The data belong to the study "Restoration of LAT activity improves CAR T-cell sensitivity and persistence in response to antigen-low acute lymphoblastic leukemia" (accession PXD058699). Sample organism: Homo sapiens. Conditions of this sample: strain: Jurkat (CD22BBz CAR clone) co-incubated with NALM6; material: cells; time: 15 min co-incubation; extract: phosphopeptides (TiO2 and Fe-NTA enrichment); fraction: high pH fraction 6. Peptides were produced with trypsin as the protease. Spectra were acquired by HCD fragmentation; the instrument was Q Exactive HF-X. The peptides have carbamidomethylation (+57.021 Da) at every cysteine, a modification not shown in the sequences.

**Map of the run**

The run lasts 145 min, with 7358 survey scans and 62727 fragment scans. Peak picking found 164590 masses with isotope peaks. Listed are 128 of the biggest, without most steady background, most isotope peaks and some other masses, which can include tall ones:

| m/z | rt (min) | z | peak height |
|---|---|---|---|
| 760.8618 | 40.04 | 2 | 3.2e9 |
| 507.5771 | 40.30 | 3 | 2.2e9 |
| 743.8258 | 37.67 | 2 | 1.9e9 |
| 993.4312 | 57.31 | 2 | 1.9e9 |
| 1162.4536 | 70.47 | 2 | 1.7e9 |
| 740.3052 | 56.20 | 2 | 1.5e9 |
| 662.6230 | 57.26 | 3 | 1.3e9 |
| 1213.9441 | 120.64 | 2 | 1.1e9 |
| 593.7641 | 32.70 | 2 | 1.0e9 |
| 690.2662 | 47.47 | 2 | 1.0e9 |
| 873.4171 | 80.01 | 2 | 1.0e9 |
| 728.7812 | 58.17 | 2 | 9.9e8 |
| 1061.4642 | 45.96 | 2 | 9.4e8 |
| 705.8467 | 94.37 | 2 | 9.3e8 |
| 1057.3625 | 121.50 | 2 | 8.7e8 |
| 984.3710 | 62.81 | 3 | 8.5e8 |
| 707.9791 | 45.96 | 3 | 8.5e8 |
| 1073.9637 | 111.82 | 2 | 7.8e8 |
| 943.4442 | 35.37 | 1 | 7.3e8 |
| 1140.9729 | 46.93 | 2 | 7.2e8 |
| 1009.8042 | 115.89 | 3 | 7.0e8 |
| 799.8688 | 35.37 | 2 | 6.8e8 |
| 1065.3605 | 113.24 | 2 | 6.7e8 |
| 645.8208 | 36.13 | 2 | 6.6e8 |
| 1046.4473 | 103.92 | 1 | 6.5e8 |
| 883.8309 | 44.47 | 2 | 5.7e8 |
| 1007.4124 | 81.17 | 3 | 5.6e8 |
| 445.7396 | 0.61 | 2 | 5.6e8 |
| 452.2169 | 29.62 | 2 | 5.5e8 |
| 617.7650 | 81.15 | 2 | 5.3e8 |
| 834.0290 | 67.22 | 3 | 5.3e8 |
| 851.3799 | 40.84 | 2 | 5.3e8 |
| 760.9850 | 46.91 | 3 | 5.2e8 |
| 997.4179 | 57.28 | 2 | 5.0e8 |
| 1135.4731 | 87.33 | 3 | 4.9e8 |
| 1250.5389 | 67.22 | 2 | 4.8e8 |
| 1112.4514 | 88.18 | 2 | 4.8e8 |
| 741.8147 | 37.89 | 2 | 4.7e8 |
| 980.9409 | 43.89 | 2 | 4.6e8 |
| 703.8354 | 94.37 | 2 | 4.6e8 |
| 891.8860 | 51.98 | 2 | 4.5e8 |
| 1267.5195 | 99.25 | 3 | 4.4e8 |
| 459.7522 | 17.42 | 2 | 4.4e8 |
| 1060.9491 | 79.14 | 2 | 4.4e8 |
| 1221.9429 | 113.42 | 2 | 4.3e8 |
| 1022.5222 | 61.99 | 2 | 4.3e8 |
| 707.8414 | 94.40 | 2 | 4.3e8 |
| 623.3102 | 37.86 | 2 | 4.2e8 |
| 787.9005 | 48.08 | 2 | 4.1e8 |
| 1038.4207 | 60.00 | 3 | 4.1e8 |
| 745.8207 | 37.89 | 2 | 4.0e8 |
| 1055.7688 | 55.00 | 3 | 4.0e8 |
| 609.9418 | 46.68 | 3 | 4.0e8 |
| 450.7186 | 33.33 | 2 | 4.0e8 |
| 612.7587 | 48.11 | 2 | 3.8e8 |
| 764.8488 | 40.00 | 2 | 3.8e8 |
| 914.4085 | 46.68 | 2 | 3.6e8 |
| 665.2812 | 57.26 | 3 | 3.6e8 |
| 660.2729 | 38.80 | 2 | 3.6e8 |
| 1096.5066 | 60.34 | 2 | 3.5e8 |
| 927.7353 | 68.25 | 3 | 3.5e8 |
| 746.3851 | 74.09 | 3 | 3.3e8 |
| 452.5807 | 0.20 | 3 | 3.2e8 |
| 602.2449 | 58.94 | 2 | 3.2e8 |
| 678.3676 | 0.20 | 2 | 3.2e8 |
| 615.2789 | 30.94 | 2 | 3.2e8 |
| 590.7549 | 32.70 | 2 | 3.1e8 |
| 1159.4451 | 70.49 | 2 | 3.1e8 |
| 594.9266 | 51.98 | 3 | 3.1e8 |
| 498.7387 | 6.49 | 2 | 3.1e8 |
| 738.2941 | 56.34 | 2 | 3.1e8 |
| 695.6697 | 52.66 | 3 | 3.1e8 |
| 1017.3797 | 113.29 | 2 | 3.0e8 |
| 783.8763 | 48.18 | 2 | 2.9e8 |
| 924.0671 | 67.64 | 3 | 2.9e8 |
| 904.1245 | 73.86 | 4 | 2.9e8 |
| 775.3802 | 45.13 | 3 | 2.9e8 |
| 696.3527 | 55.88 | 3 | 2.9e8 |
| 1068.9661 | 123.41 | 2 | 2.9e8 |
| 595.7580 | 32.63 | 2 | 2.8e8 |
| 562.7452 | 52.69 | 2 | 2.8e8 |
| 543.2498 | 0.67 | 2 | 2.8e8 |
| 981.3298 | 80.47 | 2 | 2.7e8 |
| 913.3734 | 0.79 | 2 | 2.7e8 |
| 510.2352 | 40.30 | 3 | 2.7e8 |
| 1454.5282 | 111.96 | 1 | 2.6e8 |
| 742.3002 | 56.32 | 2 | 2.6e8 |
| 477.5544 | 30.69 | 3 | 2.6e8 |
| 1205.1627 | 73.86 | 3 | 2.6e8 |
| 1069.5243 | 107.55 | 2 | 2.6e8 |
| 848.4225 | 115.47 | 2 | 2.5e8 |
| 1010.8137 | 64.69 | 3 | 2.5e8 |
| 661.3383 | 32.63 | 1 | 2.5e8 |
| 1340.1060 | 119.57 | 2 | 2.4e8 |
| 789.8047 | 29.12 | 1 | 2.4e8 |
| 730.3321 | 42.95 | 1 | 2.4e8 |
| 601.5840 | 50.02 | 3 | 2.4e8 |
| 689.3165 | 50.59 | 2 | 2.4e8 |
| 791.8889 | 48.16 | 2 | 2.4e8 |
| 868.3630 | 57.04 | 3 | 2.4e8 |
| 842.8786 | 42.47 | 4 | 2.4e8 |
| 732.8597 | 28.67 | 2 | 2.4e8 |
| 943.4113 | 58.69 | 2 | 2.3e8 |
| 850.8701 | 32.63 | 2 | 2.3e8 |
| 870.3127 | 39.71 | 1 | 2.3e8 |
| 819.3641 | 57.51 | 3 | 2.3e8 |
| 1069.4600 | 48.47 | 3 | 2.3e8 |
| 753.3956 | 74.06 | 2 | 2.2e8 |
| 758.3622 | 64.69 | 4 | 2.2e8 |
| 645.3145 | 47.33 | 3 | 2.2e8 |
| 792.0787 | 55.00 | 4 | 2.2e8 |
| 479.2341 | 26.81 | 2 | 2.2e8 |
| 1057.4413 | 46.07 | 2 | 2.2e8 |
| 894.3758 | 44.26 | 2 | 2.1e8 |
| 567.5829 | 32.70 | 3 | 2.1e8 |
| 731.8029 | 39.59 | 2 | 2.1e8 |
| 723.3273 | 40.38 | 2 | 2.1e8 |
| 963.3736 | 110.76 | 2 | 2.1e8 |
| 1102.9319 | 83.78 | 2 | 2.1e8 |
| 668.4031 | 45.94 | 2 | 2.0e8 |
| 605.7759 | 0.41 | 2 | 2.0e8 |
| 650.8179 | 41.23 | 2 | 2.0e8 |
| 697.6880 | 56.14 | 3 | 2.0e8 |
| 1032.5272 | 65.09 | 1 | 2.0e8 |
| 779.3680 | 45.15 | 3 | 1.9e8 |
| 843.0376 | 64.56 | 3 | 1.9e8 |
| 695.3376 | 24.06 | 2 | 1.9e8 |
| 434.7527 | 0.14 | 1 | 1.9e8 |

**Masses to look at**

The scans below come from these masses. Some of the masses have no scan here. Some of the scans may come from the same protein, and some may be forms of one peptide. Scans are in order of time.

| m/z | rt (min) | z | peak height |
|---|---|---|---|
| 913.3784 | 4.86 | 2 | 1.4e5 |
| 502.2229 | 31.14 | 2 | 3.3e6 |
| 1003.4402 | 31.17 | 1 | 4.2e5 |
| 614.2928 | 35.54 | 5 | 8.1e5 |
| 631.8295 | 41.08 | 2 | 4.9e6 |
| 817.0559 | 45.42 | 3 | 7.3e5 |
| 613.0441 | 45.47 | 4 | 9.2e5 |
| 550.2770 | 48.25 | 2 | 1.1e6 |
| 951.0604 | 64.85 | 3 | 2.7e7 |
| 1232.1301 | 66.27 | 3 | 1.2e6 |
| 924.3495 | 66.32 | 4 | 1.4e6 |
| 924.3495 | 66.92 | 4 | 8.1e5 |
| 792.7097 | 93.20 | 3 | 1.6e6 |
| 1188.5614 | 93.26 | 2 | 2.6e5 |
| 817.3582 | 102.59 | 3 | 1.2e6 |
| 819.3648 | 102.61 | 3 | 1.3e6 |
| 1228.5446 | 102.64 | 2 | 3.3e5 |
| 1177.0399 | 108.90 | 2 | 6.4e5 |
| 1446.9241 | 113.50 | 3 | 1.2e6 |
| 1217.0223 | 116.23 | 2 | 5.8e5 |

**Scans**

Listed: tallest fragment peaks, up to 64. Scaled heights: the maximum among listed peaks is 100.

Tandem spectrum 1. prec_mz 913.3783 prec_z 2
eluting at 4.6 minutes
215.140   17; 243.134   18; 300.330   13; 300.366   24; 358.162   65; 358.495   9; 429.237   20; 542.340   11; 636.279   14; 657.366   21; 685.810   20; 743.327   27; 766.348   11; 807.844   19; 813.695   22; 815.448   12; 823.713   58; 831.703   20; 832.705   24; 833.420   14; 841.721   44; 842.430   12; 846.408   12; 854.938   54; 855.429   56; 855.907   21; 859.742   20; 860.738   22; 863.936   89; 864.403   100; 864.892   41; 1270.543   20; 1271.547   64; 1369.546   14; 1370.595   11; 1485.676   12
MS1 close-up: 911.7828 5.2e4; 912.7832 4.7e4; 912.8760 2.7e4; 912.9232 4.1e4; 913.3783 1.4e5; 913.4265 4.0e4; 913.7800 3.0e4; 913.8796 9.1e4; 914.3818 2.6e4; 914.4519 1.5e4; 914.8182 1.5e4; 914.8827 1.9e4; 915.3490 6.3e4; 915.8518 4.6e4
Candidate: none found

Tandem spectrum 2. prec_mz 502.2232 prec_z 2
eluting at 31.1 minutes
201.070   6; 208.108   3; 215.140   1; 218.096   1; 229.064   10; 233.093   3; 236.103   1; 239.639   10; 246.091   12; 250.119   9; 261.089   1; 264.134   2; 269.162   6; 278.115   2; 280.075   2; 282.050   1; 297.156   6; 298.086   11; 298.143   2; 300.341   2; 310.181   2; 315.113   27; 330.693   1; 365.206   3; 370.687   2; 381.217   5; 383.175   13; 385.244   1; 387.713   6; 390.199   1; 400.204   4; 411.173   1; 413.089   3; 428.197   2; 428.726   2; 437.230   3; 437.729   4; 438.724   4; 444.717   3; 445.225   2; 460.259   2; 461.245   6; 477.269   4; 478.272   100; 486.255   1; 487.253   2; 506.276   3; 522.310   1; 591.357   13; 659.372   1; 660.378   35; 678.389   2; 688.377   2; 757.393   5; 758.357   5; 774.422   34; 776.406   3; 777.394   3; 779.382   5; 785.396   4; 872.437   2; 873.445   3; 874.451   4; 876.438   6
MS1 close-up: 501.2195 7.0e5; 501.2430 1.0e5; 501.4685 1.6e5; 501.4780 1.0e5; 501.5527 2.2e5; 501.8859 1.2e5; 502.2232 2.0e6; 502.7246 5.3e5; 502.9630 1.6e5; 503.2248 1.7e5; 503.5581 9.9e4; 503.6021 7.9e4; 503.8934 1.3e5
Candidate: MNS[Phospho]LPAER[Label:13C(6)]
How sure: 99%
Protein: Glycylpeptide N-tetradecanoyltransferase 1 (NMT1, P30419)
Fragment matches: {"a2+": 218.096, "b2-NH3+": 229.064, "y4++": 239.639, "b2+": 246.091, "int. NS[Phospho]": 282.050, "y2+": 310.181, "b3-H3PO4+": 315.113, "y6-H3PO4++": 330.693, "y3+": 381.217, "y7-H3PO4++": 387.713, "b3+": 413.089, "b4-H3PO4+": 428.197, "y4-H2O+": 460.259, "y4-NH3+": 461.245, "y4+": 478.272, "y5+": 591.357, "y6-H3PO4+": 660.378, "y6+": 758.357, "y7-H3PO4+": 774.422}

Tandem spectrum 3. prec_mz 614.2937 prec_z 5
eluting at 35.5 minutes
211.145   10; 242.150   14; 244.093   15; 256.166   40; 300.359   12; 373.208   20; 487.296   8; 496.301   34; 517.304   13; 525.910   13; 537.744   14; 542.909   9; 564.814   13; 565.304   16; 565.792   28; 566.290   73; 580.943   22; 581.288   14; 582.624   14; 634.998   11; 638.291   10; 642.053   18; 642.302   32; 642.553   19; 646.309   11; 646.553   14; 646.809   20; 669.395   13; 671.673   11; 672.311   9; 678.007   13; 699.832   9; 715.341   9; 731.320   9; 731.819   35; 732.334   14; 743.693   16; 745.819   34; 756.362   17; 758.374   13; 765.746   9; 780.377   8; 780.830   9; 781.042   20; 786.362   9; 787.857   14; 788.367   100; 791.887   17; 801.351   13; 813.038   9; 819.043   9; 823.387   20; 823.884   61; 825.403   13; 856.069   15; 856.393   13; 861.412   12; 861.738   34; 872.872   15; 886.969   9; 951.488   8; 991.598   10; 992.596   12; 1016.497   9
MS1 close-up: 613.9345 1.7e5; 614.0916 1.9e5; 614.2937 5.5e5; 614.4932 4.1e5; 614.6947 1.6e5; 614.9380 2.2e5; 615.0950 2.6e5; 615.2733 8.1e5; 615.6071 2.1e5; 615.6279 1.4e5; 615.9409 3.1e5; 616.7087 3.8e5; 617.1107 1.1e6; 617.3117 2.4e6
Candidate: unassigned

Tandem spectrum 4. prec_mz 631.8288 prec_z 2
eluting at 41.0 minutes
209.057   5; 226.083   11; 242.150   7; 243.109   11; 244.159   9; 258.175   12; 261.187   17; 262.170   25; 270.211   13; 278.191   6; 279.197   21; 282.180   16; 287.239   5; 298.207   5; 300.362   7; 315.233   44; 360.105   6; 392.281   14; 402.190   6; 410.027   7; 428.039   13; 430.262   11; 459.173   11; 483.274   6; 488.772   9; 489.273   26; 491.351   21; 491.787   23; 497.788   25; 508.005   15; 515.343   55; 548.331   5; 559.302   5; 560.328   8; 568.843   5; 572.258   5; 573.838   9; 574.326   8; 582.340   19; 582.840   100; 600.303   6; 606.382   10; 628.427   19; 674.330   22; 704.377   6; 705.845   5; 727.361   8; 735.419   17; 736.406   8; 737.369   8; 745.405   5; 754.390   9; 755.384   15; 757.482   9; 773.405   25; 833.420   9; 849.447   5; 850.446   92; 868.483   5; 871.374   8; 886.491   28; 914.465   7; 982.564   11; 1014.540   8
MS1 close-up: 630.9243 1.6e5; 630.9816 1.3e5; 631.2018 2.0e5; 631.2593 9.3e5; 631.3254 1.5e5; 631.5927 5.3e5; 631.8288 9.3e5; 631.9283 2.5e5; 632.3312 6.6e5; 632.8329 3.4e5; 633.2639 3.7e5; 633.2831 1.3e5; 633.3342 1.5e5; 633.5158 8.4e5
Candidate: S[Phospho]LK[Label:2H(4)]DEDVLQK[Label:2H(4)]
How sure: 99%
Protein: Very-long-chain enoyl-CoA reductase (TECR, Q9NZ01)
Fragment matches: {"int. LQ": 242.150, "y2-H2O+": 261.187, "y2-NH3+": 262.170, "y2+": 279.197, "b3-H3PO4+": 315.233, "int. DED": 360.105, "y3+": 392.281, "b4-H3PO4+": 430.262, "int. DEDV": 459.173, "y8-NH3++": 483.274, "y4+": 491.351, "y8++": 491.787, "y9++": 548.331, "b5-H3PO4+": 559.302, "precursor-H3PO4++": 582.840, "y5+": 606.382, "b6-H3PO4+": 674.330, "y6+": 735.419, "b7-H3PO4+": 773.405, "y7-NH3+": 833.420, "y7+": 850.446, "b7+": 871.374, "b8-H3PO4+": 886.491, "y8+": 982.564, "b9-H3PO4+": 1014.540}

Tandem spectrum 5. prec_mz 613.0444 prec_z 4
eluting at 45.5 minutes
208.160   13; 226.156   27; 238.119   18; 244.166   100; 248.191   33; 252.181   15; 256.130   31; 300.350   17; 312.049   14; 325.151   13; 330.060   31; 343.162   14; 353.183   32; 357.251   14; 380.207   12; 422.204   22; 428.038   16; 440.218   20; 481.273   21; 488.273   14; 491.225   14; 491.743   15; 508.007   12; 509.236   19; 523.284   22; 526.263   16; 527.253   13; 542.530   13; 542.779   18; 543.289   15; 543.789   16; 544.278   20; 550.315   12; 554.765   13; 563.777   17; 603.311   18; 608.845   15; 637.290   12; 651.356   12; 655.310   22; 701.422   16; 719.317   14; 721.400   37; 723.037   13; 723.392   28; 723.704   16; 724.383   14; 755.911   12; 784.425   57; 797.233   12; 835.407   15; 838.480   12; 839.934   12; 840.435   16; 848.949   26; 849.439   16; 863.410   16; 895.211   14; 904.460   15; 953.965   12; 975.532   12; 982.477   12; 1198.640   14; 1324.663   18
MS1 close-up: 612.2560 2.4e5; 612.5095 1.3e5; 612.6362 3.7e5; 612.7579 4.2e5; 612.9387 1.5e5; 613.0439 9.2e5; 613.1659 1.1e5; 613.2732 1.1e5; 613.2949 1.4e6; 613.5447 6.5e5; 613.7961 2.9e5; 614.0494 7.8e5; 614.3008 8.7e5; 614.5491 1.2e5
Candidate: PSPASSQEGS[Phospho]PQLQHHSSGILPK
How sure: 98%
Protein: PH and SEC7 domain-containing protein 4 (PSD4, Q8NDX1)
Fragment matches: {"y2-H2O+": 226.156, "int. SPA-H2O": 238.119, "y2+": 244.166, "int. SPA": 256.130, "int. SPAS": 343.162, "b4+": 353.183, "y3+": 357.251, "b5-H2O+": 422.204, "b5+": 440.218, "y13+++": 481.273, "y9++": 488.273, "b6-H2O+": 509.236, "y10-NH3++": 543.789, "y11++": 608.845, "b7-H2O+": 637.290, "b7+": 655.310, "y7+": 701.422, "y13++": 721.400, "y14-H3PO4++": 755.911, "y15-H3PO4++": 784.425, "y8+": 838.480, "y16-H3PO4++": 848.949, "y9+": 975.532}

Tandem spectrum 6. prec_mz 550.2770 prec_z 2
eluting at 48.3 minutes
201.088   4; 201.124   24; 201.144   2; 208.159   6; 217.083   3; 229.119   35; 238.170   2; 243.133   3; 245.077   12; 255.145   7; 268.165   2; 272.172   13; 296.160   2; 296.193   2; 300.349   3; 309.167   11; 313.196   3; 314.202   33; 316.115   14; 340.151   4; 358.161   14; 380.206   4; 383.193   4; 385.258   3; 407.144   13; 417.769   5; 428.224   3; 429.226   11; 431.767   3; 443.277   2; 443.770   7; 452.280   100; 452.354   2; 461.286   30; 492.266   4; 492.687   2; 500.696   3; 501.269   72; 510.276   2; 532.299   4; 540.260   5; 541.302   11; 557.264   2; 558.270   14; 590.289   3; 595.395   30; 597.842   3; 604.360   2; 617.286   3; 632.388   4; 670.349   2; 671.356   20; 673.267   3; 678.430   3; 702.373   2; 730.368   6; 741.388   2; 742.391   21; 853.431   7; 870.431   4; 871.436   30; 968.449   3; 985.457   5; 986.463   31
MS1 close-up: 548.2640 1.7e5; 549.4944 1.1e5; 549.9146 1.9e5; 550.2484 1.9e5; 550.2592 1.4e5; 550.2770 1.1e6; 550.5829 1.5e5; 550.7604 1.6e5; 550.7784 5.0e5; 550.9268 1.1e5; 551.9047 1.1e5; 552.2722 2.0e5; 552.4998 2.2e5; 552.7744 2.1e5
Candidate: LDEALEDYK[Label:2H(4)]
How sure: 99%
Protein: Tetratricopeptide repeat protein 1 (TTC1, Q99614)
Fragment matches: {"a2+": 201.124, "b2+": 229.119, "y2-H2O+": 296.193, "y2+": 314.202, "int. DEA": 316.115, "b3-H2O+": 340.151, "b3+": 358.161, "y3+": 429.226, "y4-H2O+": 540.260, "y4+": 558.270, "y5+": 671.356, "y6+": 742.391, "y7-H2O+": 853.431, "y7+": 871.436, "y8-H2O+": 968.449, "y8+": 986.463}

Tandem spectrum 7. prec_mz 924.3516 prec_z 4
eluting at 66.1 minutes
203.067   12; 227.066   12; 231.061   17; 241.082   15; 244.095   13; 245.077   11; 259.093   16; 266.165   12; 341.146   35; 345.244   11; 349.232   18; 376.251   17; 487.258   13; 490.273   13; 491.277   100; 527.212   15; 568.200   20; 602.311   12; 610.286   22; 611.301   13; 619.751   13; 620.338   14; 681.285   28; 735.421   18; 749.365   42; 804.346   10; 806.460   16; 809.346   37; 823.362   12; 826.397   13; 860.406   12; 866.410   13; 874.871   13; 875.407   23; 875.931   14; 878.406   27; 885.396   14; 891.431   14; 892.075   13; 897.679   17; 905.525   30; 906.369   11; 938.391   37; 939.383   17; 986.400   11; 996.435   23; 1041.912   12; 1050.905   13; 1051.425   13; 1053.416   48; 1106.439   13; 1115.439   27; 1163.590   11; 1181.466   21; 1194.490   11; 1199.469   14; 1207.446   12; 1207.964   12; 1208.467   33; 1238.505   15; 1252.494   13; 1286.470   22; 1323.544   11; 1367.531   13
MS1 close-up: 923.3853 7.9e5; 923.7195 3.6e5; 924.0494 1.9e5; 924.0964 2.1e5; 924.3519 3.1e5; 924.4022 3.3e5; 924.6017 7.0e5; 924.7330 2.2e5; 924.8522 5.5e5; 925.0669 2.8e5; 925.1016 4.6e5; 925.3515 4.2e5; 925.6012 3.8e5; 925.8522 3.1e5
Candidate: DDEAHLQEDQGEEECFHDCS[Phospho]ASFEEEPGADK[Label:2H(4)]
How sure: 75%
Could also be: DDEAHLQEDQGEEECFHDCSAS[Phospho]FEEEPGADK[Label:2H(4)], 25%
Localization is not certain.
Protein: Tetratricopeptide repeat protein 1 (TTC1, Q99614)
Fragment matches for the leading candidate: {"a2+": 203.067, "int. DE-H2O": 227.066, "b2+": 231.061, "int. EE-H2O": 241.082, "int. DQ": 244.095, "int. DE": 245.077, "int. EE": 259.093, "y2+": 266.165, "b6++": 341.146, "y5+": 491.277, "b9++": 527.212, "b5+": 568.200, "y6-H2O+": 602.311, "b11++": 619.751, "b6+": 681.285, "y7+": 749.365, "b7+": 809.346, "y8+": 878.406, "y16-H3PO4++": 906.369, "b8+": 938.391, "y17-H3PO4++": 986.400, "y18-H3PO4++": 1050.905, "b9+": 1053.416, "y19-H3PO4++": 1115.439, "b10+": 1181.466, "b20-H3PO4++": 1207.446, "y21-H3PO4++": 1208.467, "b11+": 1238.505, "b22-H3PO4++": 1286.470, "b12+": 1367.531}

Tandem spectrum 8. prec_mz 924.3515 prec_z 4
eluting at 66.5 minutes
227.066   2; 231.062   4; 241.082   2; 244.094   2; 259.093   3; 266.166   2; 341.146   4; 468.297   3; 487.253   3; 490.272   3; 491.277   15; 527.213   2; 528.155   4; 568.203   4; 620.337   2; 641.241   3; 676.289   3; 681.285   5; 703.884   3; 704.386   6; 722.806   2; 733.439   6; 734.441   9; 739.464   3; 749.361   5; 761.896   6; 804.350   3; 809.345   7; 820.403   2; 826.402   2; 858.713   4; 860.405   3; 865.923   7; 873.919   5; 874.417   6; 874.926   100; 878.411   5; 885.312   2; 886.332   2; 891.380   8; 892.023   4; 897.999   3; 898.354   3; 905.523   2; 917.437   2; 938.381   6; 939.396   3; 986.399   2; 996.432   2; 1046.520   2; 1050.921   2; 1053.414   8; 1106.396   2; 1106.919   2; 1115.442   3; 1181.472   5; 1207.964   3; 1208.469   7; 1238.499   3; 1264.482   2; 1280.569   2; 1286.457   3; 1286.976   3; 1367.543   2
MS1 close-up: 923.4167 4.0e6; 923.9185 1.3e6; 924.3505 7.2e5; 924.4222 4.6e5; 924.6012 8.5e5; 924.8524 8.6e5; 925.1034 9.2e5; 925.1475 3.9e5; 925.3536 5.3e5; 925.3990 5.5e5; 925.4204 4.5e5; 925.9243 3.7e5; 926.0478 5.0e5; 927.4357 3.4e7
Candidate: DDEAHLQEDQGEEECFHDCS[Phospho]ASFEEEPGADK[Label:2H(4)]
How sure: 60%
Could also be: DDEAHLQEDQGEEECFHDCSAS[Phospho]FEEEPGADK[Label:2H(4)], 40%
Localization is not certain.
Protein: Tetratricopeptide repeat protein 1 (TTC1, Q99614)
Fragment matches for the leading candidate: {"b2+": 231.062, "int. GAD": 244.094, "y2+": 266.166, "b6++": 341.146, "y5+": 491.277, "b9++": 527.213, "b5+": 568.203, "b6+": 681.285, "y7+": 749.361, "b7+": 809.345, "y8-H2O+": 860.405, "y8+": 878.411, "b8+": 938.381, "y17-H3PO4++": 986.399, "y18-H3PO4++": 1050.921, "b9+": 1053.414, "y19-H3PO4++": 1115.442, "b10+": 1181.472, "y21-H3PO4++": 1208.469, "b11+": 1238.499, "b22-H3PO4++": 1286.457, "b12+": 1367.543}

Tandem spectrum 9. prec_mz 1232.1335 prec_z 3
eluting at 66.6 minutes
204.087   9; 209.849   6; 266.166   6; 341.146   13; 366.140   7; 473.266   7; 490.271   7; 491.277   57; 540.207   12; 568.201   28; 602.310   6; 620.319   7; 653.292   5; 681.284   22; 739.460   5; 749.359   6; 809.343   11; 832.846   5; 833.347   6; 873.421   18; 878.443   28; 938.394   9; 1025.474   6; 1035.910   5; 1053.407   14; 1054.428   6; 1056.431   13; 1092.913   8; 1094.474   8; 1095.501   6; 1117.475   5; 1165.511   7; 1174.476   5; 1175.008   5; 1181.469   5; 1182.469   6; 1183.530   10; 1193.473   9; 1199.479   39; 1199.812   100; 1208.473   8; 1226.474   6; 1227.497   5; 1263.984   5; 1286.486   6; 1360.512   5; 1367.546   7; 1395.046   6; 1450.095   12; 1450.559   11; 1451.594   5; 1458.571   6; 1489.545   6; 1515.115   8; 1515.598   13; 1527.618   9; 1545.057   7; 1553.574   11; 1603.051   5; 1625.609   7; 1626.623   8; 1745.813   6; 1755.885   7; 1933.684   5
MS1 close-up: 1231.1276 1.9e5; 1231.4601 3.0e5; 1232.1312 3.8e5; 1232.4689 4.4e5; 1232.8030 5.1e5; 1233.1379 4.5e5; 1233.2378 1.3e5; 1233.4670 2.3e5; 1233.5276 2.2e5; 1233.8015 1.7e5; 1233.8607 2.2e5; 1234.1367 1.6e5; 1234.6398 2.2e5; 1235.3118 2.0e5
Candidate: DDEAHLQEDQGEEECFHDCS[Phospho]ASFEEEPGADK[Label:2H(4)]
How sure: 70%
Could also be: DDEAHLQEDQGEEECFHDCSAS[Phospho]FEEEPGADK[Label:2H(4)], 25%
Localization is not certain.
Protein: Tetratricopeptide repeat protein 1 (TTC1, Q99614)
Fragment matches for the leading candidate: {"y2+": 266.166, "b6++": 341.146, "y5-H2O+": 473.266, "y5+": 491.277, "a5+": 540.207, "b5+": 568.201, "y6-H2O+": 602.310, "y6+": 620.319, "a6+": 653.292, "b6+": 681.284, "y7+": 749.359, "b7+": 809.343, "y15-H3PO4++": 832.846, "y15-H3PO4++ M+1": 833.347, "b8+": 938.394, "y9+": 1025.474, "b9+": 1053.407, "b18++": 1092.913, "b10+": 1181.469, "b10+ M+1": 1182.469, "y11+": 1183.530, "precursor-H3PO4+++": 1199.479, "precursor-H3PO4+++ M+1": 1199.812, "y21-H3PO4++": 1208.473, "b22-H3PO4++": 1286.486, "b12+": 1367.546, "y25-H3PO4++": 1458.571, "y26-H3PO4++": 1515.115, "y14-H3PO4+": 1527.618, "b26-H3PO4++": 1553.574, "b14+": 1625.609, "b14+ M+1": 1626.623}

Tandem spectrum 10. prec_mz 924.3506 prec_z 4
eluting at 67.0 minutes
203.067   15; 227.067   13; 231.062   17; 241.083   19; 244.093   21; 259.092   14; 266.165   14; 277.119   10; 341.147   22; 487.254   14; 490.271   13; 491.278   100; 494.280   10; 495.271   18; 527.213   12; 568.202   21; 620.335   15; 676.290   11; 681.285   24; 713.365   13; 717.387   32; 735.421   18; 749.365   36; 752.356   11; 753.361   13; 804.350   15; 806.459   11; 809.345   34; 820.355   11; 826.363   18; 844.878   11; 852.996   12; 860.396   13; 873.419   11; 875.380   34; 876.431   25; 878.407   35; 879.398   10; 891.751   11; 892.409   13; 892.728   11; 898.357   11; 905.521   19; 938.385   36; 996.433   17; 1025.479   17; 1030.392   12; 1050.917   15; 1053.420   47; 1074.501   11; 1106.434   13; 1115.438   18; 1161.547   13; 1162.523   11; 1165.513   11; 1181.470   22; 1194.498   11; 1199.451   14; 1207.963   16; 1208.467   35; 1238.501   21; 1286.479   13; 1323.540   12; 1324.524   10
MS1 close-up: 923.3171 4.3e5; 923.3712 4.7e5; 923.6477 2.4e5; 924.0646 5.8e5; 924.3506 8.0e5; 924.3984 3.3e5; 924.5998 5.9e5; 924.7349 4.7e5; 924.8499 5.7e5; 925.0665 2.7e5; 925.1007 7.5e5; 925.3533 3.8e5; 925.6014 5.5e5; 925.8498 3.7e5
Candidate: DDEAHLQEDQGEEECFHDCS[Phospho]ASFEEEPGADK[Label:2H(4)]
How sure: 70%
Could also be: DDEAHLQEDQGEEECFHDCSAS[Phospho]FEEEPGADK[Label:2H(4)], 30%
Localization is not certain.
Protein: Tetratricopeptide repeat protein 1 (TTC1, Q99614)
Fragment matches for the leading candidate: {"a2+": 203.067, "b2+": 231.062, "int. EE-H2O": 241.083, "int. DQ": 244.093, "int. EE": 259.092, "y2+": 266.165, "int. FE": 277.119, "b6++": 341.147, "y5+": 491.278, "b9++": 527.213, "b5+": 568.202, "b6+": 681.285, "y7+": 749.365, "b7+": 809.345, "y8-H2O+": 860.396, "y8+": 878.407, "b8+": 938.385, "y9+": 1025.479, "y18-H3PO4++": 1050.917, "b9+": 1053.420, "y19-H3PO4++": 1115.438, "b10+": 1181.470, "y21-H3PO4++": 1208.467, "b11+": 1238.501, "b22-H3PO4++": 1286.479}

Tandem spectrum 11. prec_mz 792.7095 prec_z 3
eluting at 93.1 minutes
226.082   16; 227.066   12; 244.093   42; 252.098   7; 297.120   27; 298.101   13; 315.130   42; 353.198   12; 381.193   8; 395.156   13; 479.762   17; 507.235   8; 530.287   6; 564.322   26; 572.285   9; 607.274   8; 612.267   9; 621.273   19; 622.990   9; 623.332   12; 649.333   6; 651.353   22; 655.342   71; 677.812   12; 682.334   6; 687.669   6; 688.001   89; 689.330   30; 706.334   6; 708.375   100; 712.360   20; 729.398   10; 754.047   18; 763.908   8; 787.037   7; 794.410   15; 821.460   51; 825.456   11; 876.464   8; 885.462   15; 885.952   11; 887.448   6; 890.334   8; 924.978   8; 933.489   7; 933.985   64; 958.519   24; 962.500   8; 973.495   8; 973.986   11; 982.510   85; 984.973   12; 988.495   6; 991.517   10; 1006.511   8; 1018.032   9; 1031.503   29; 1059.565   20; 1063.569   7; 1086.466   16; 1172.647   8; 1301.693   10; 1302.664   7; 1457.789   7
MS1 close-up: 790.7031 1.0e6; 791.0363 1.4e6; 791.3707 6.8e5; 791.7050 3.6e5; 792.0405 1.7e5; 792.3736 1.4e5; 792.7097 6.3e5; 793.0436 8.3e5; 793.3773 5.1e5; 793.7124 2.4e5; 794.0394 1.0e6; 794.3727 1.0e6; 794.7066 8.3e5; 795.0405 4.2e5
Candidate: QDAPPWGS[Phospho]GVELTHLGSPSAQR[Label:13C(6)]
How sure: 99%
Protein: PH and SEC7 domain-containing protein 4 (PSD4, Q8NDX1)
Fragment matches: {"b2-H2O+": 226.082, "b2-NH3+": 227.066, "b2+": 244.093, "b3-H2O+": 297.120, "b3-NH3+": 298.101, "b3+": 315.130, "int. PPW": 381.193, "b4-NH3+": 395.156, "y9++": 479.762, "y10++": 530.287, "y5+": 564.322, "y6+": 651.353, "y19+++": 688.001, "y7+": 708.375, "y14++": 729.398, "y15-H3PO4++": 763.908, "precursor-NH3+++": 787.037, "y8+": 821.460, "y17-H3PO4++": 885.462, "y18-H3PO4++": 933.985, "y9+": 958.519, "y19-H3PO4++": 982.510, "y20-H3PO4++": 1018.032, "y19++": 1031.503, "y10+": 1059.565, "y11+": 1172.647, "y12+": 1301.693, "y14+": 1457.789}

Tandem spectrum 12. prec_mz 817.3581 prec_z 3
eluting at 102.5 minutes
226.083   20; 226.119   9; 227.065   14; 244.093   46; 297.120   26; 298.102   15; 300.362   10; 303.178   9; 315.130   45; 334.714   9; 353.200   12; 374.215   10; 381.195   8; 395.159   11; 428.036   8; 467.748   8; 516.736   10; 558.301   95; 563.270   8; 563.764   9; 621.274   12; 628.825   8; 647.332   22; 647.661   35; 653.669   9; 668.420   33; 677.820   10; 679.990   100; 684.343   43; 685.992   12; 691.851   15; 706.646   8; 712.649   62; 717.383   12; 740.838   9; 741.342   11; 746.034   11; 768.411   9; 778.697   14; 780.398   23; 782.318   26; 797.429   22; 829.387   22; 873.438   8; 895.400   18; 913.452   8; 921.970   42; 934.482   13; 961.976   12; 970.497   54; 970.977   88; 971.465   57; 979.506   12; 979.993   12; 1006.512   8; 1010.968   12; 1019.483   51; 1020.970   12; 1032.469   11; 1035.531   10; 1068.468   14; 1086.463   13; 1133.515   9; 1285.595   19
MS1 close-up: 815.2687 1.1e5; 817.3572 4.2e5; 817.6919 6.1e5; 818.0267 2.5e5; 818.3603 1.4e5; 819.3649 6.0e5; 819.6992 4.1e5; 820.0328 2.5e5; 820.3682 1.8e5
Relative to scan 11, this peptide measures about 73.95 Da heavier. Shared peaks include that scan's b2+ and b3+. Shifted by that mass, divided by the ion's charge: that scan's y7+ to 782.318, y8+ to 895.400, y9+ to 1032.469, y9++ to 516.736, y10+ to 1133.515.
Candidate: QDAPPWGS[Phospho]GVELTHLGS[Phospho]PSAQR
How sure: 99%
Protein: PH and SEC7 domain-containing protein 4 (PSD4, Q8NDX1)
Fragment matches: {"b2-H2O+": 226.083, "b2-NH3+": 227.065, "b2+": 244.093, "b3-H2O+": 297.120, "b3-NH3+": 298.102, "y2+": 303.178, "b3+": 315.130, "y3+": 374.215, "int. PPW": 381.195, "b4-NH3+": 395.159, "y9-H3PO4++": 467.748, "y9++": 516.736, "y5+": 558.301, "y7-H3PO4+": 684.343, "y19+++": 712.649, "y14-H3PO4++": 717.383, "y7+": 782.318, "y8-H3PO4+": 797.429, "y16-H3PO4++": 829.387, "y8+": 895.400, "y9-H3PO4+": 934.482, "y19-H3PO4++": 1019.483, "y9+": 1032.469, "y10-H3PO4+": 1035.531, "y19++": 1068.468, "y10+": 1133.515}

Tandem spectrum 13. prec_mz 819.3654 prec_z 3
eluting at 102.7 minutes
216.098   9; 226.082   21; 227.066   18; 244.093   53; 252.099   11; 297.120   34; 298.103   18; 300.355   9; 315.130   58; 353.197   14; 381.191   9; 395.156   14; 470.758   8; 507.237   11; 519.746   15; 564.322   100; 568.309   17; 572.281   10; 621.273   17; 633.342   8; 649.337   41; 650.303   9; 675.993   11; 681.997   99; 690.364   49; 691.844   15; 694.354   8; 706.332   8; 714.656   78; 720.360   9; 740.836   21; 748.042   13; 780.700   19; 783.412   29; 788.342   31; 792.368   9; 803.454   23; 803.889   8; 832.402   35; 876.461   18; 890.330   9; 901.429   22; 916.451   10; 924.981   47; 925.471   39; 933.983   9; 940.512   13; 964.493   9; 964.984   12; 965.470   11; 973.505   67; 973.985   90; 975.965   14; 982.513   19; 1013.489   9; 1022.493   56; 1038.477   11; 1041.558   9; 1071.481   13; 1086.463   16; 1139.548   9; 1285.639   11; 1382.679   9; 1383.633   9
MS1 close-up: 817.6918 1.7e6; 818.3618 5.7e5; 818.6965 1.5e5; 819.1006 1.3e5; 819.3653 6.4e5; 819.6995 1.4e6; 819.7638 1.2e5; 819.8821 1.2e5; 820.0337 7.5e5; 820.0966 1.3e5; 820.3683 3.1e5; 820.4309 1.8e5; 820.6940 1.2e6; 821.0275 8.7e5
Relative to scan 11, the neutral mass is about 79.97 Da heavier. The peaks in common include that scan's b2+, b3+ and y5+. Moved by the same mass, divided by the ion's charge: scan 11's y7+ to 788.342, y8+ to 901.429, y9+ to 1038.477, y9++ to 519.746, y19++ to 1071.481.
Candidate: QDAPPWGS[Phospho]GVELTHLGS[Phospho]PSAQR[Label:13C(6)]
How sure: 90%
Protein: PH and SEC7 domain-containing protein 4 (PSD4, Q8NDX1)
Fragment matches: {"a2+": 216.098, "b2-H2O+": 226.082, "b2-NH3+": 227.066, "b2+": 244.093, "b3-H2O+": 297.120, "b3-NH3+": 298.103, "b3+": 315.130, "int. PPW": 381.191, "b4-NH3+": 395.156, "y9-H3PO4++": 470.758, "y9++": 519.746, "y5+": 564.322, "y6-H3PO4+": 633.342, "y7-H3PO4+": 690.364, "y19+++": 714.656, "y7+": 788.342, "y8-H3PO4+": 803.454, "y15-H3PO4++": 803.889, "y16-H3PO4++": 832.402, "y8+": 901.429, "y9-H3PO4+": 940.512, "y19-H3PO4++": 1022.493, "y9+": 1038.477, "y10-H3PO4+": 1041.558, "y19++": 1071.481}

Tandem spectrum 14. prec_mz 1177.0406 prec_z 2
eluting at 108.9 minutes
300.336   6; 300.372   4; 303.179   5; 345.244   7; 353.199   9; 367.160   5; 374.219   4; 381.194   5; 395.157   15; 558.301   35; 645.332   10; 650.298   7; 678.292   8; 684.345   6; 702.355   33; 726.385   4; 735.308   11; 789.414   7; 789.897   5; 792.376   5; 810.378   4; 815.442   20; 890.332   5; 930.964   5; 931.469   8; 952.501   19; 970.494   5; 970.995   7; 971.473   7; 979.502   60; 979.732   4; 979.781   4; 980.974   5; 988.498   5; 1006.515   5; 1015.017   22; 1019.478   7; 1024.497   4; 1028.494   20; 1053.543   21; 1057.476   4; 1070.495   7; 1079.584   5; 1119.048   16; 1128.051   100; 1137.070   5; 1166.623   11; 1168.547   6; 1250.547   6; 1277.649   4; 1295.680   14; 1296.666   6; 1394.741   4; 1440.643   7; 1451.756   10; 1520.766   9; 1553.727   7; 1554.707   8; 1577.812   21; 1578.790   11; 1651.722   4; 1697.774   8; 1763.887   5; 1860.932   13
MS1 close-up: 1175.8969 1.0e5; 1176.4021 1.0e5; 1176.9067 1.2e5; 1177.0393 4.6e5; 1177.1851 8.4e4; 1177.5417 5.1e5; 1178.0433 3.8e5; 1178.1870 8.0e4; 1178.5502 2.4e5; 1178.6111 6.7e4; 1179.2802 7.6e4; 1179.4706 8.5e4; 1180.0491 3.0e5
Against scan 12, this peptide measures about 96.99 Da lighter. Recurring here: that scan's y2+, y3+ and y5+.
Candidate: [Gln->pyro-Glu]-QDAPPWGS[Phospho]GVELTHLGSPSAQR
How sure: 99%
Protein: PH and SEC7 domain-containing protein 4 (PSD4, Q8NDX1)
Fragment matches: {"y2+": 303.179, "a4+": 367.160, "y3+": 374.219, "int. PPW": 381.194, "b4+": 395.157, "y5+": 558.301, "y6+": 645.332, "a6+": 650.298, "b6+": 678.292, "y7-H2O+": 684.345, "y7+": 702.355, "y14++": 726.385, "b7+": 735.308, "y16-H3PO4++": 789.414, "y8+": 815.442, "y18-H3PO4++": 930.964, "y18-H3PO4++ M+1": 931.469, "y9+": 952.501, "y19-H3PO4++": 979.502, "y20-H3PO4++": 1015.017, "y19-H2O++": 1019.478, "y19++": 1028.494, "y10+": 1053.543, "precursor-H3PO4++": 1128.051, "y11+": 1166.623, "y12-H2O+": 1277.649, "y12+": 1295.680, "y13+": 1394.741, "b14-H3PO4+": 1440.643, "y14+": 1451.756, "y15-H3PO4+": 1520.766, "b15-H3PO4+": 1553.727, "y16-H3PO4+": 1577.812, "b15+": 1651.722, "b17-H3PO4+": 1697.774, "y17-H3PO4+": 1763.887, "y18-H3PO4+": 1860.932}

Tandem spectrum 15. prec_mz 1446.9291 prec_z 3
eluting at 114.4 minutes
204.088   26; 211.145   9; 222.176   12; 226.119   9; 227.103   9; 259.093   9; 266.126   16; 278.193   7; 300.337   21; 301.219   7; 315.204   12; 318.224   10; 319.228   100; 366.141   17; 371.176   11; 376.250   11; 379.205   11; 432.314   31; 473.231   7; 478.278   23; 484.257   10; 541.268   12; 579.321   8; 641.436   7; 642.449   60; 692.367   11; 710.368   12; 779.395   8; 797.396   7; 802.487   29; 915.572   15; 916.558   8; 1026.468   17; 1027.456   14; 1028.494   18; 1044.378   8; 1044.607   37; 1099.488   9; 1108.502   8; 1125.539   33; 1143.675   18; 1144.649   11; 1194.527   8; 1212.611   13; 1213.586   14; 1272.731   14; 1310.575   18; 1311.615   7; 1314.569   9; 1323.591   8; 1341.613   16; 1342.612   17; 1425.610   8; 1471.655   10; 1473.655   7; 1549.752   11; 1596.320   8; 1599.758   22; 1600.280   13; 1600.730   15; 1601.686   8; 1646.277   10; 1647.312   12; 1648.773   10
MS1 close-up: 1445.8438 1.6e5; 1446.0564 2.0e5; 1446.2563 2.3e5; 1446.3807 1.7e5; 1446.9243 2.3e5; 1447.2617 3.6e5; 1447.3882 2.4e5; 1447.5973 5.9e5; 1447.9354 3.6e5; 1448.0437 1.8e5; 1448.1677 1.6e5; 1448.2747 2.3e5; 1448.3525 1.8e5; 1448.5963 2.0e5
Candidate: HQIVTMSNDVSEEES[Phospho]EEEEEDS[Phospho]DEEEVELCPILPAK[Label:2H(4)]
How sure: 85%
Could also be: HQIVTMSNDVS[Phospho]EEES[Phospho]EEEEEDSDEEEVELCPILPAK[Label:2H(4)], 5%; HQIVTMSNDVS[Phospho]EEESEEEEEDS[Phospho]DEEEVELCPILPAK[Label:2H(4)], 5%
Localization is not certain.
Protein: Nucleoplasmin-3 (NPM3, O75607)
Fragment matches for the leading candidate: {"int. PI": 211.145, "y2+": 222.176, "int. EE": 259.093, "b2+": 266.126, "y3-H2O+": 301.219, "y3+": 319.228, "int. LCP": 371.176, "b3+": 379.205, "y4+": 432.314, "b4+": 478.278, "int. LCPI": 484.257, "b5+": 579.321, "y6+": 642.449, "b6+": 710.368, "b7-H2O+": 779.395, "b7+": 797.396, "y7+": 802.487, "y8+": 915.572, "b9+": 1026.468, "y9+": 1044.607, "b10-NH3+": 1108.502, "b10+": 1125.539, "y10+": 1143.675, "y11+": 1272.731, "b12-H2O+": 1323.591, "b12+": 1341.613, "b12+ M+1": 1342.612}

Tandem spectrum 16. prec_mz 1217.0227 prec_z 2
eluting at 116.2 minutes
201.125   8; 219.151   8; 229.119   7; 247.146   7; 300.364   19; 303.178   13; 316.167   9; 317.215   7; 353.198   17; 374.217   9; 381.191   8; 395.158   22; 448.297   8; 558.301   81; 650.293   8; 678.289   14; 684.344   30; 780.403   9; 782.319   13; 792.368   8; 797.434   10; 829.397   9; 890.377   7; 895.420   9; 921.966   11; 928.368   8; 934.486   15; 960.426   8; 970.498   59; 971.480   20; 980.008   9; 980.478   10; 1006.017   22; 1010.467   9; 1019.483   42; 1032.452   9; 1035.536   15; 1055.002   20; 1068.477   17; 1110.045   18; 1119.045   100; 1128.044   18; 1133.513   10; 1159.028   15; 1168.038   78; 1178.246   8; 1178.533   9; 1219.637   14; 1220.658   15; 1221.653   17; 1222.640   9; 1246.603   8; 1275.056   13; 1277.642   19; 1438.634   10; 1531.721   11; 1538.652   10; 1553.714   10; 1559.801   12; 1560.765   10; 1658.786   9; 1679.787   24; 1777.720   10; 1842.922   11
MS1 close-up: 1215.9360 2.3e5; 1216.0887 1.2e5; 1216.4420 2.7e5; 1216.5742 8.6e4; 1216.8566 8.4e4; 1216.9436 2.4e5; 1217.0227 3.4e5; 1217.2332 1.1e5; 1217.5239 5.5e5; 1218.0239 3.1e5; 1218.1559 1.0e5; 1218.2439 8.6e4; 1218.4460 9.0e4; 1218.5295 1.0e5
Compared with scan 14, the neutral mass is about 79.96 Da heavier. The peaks in common include that scan's b4+, b6+, y2+, y3+ and y5+. Moved by the same mass: that scan's y7+ to 782.319, y8+ to 895.420, y9+ to 1032.452, y10+ to 1133.513, y11+ to 1246.603.
Candidate: [Gln->pyro-Glu]-QDAPPWGS[Phospho]GVELTHLGS[Phospho]PSAQR
How sure: 99%
Protein: PH and SEC7 domain-containing protein 4 (PSD4, Q8NDX1)
Fragment matches: {"int. VE-CO": 201.125, "int. VE": 229.119, "y2+": 303.178, "y3+": 374.217, "int. PPW": 381.191, "b4+": 395.158, "y5+": 558.301, "a6+": 650.293, "b6+": 678.289, "y7-H3PO4+": 684.344, "y7+": 782.319, "y8-H3PO4+": 797.434, "y16-H3PO4++": 829.397, "y8+": 895.420, "y9-H3PO4+": 934.486, "b10-H3PO4+": 960.426, "y19-H3PO4++": 1019.483, "y9+": 1032.452, "y10-H3PO4+": 1035.536, "y20-H3PO4++": 1055.002, "y19++": 1068.477, "y10+": 1133.513, "precursor-H3PO4++": 1168.038, "y11+": 1246.603, "y12-H3PO4+": 1277.642, "y14+": 1531.721, "b14+": 1538.652, "b15-H3PO4+": 1553.714}

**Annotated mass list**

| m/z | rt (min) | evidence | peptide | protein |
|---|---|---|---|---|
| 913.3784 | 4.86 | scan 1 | no label | - |
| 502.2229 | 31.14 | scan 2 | MNS[Phospho]LPAER[Label:13C(6)] | NMT1 |
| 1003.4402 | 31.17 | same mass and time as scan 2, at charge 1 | MNS[Phospho]LPAER[Label:13C(6)] | NMT1 |
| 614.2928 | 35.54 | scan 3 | no label | - |
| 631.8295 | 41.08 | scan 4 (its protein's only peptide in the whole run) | S[Phospho]LK[Label:2H(4)]DEDVLQK[Label:2H(4)] | TECR (rests on one peptide) |
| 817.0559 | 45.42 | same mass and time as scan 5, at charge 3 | PSPASSQEGS[Phospho]PQLQHHSSGILPK | PSD4 |
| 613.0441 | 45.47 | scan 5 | PSPASSQEGS[Phospho]PQLQHHSSGILPK | PSD4 |
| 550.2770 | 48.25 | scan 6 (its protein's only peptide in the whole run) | LDEALEDYK[Label:2H(4)] | TTC1 (rests on one peptide) |
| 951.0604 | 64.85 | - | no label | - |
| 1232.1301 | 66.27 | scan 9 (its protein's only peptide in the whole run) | DDEAHLQEDQGEEECFHDCS[Phospho]ASFEEEPGADK[Label:2H(4)] (site uncertain) | TTC1 (rests on one peptide) |
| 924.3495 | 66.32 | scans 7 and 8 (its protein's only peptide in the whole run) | DDEAHLQEDQGEEECFHDCS[Phospho]ASFEEEPGADK[Label:2H(4)] (site uncertain) | TTC1 (rests on one peptide) |
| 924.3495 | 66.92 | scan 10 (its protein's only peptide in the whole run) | DDEAHLQEDQGEEECFHDCS[Phospho]ASFEEEPGADK[Label:2H(4)] (site uncertain) | TTC1 (rests on one peptide) |
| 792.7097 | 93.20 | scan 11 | QDAPPWGS[Phospho]GVELTHLGSPSAQR[Label:13C(6)] | PSD4 |
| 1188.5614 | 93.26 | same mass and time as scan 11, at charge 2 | QDAPPWGS[Phospho]GVELTHLGSPSAQR[Label:13C(6)] | PSD4 |
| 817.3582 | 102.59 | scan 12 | QDAPPWGS[Phospho]GVELTHLGS[Phospho]PSAQR | PSD4 |
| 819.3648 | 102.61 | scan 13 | QDAPPWGS[Phospho]GVELTHLGS[Phospho]PSAQR[Label:13C(6)] | PSD4 |
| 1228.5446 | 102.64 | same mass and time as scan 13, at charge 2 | QDAPPWGS[Phospho]GVELTHLGS[Phospho]PSAQR[Label:13C(6)] | PSD4 |
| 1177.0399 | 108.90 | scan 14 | [Gln->pyro-Glu]-QDAPPWGS[Phospho]GVELTHLGSPSAQR | PSD4 |
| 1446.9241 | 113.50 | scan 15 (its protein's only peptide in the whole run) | HQIVTMSNDVSEEES[Phospho]EEEEEDS[Phospho]DEEEVELCPILPAK[Label:2H(4)] (site uncertain) | NPM3 (rests on one peptide) |
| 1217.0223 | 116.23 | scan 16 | [Gln->pyro-Glu]-QDAPPWGS[Phospho]GVELTHLGS[Phospho]PSAQR | PSD4 |

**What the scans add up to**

- Scans 5, 11, 12, 13, 14 and 16: 2 peptides of PH and SEC7 domain-containing protein 4 (PSD4, Q8NDX1). These scans cover residues 102-123 and 460-482 of its 1056 residues.
- Scans 6, 7, 8, 9 and 10: 2 peptides of Tetratricopeptide repeat protein 1 (TTC1, Q99614). These scans cover residues 48-78 and 205-213 of its 292 residues.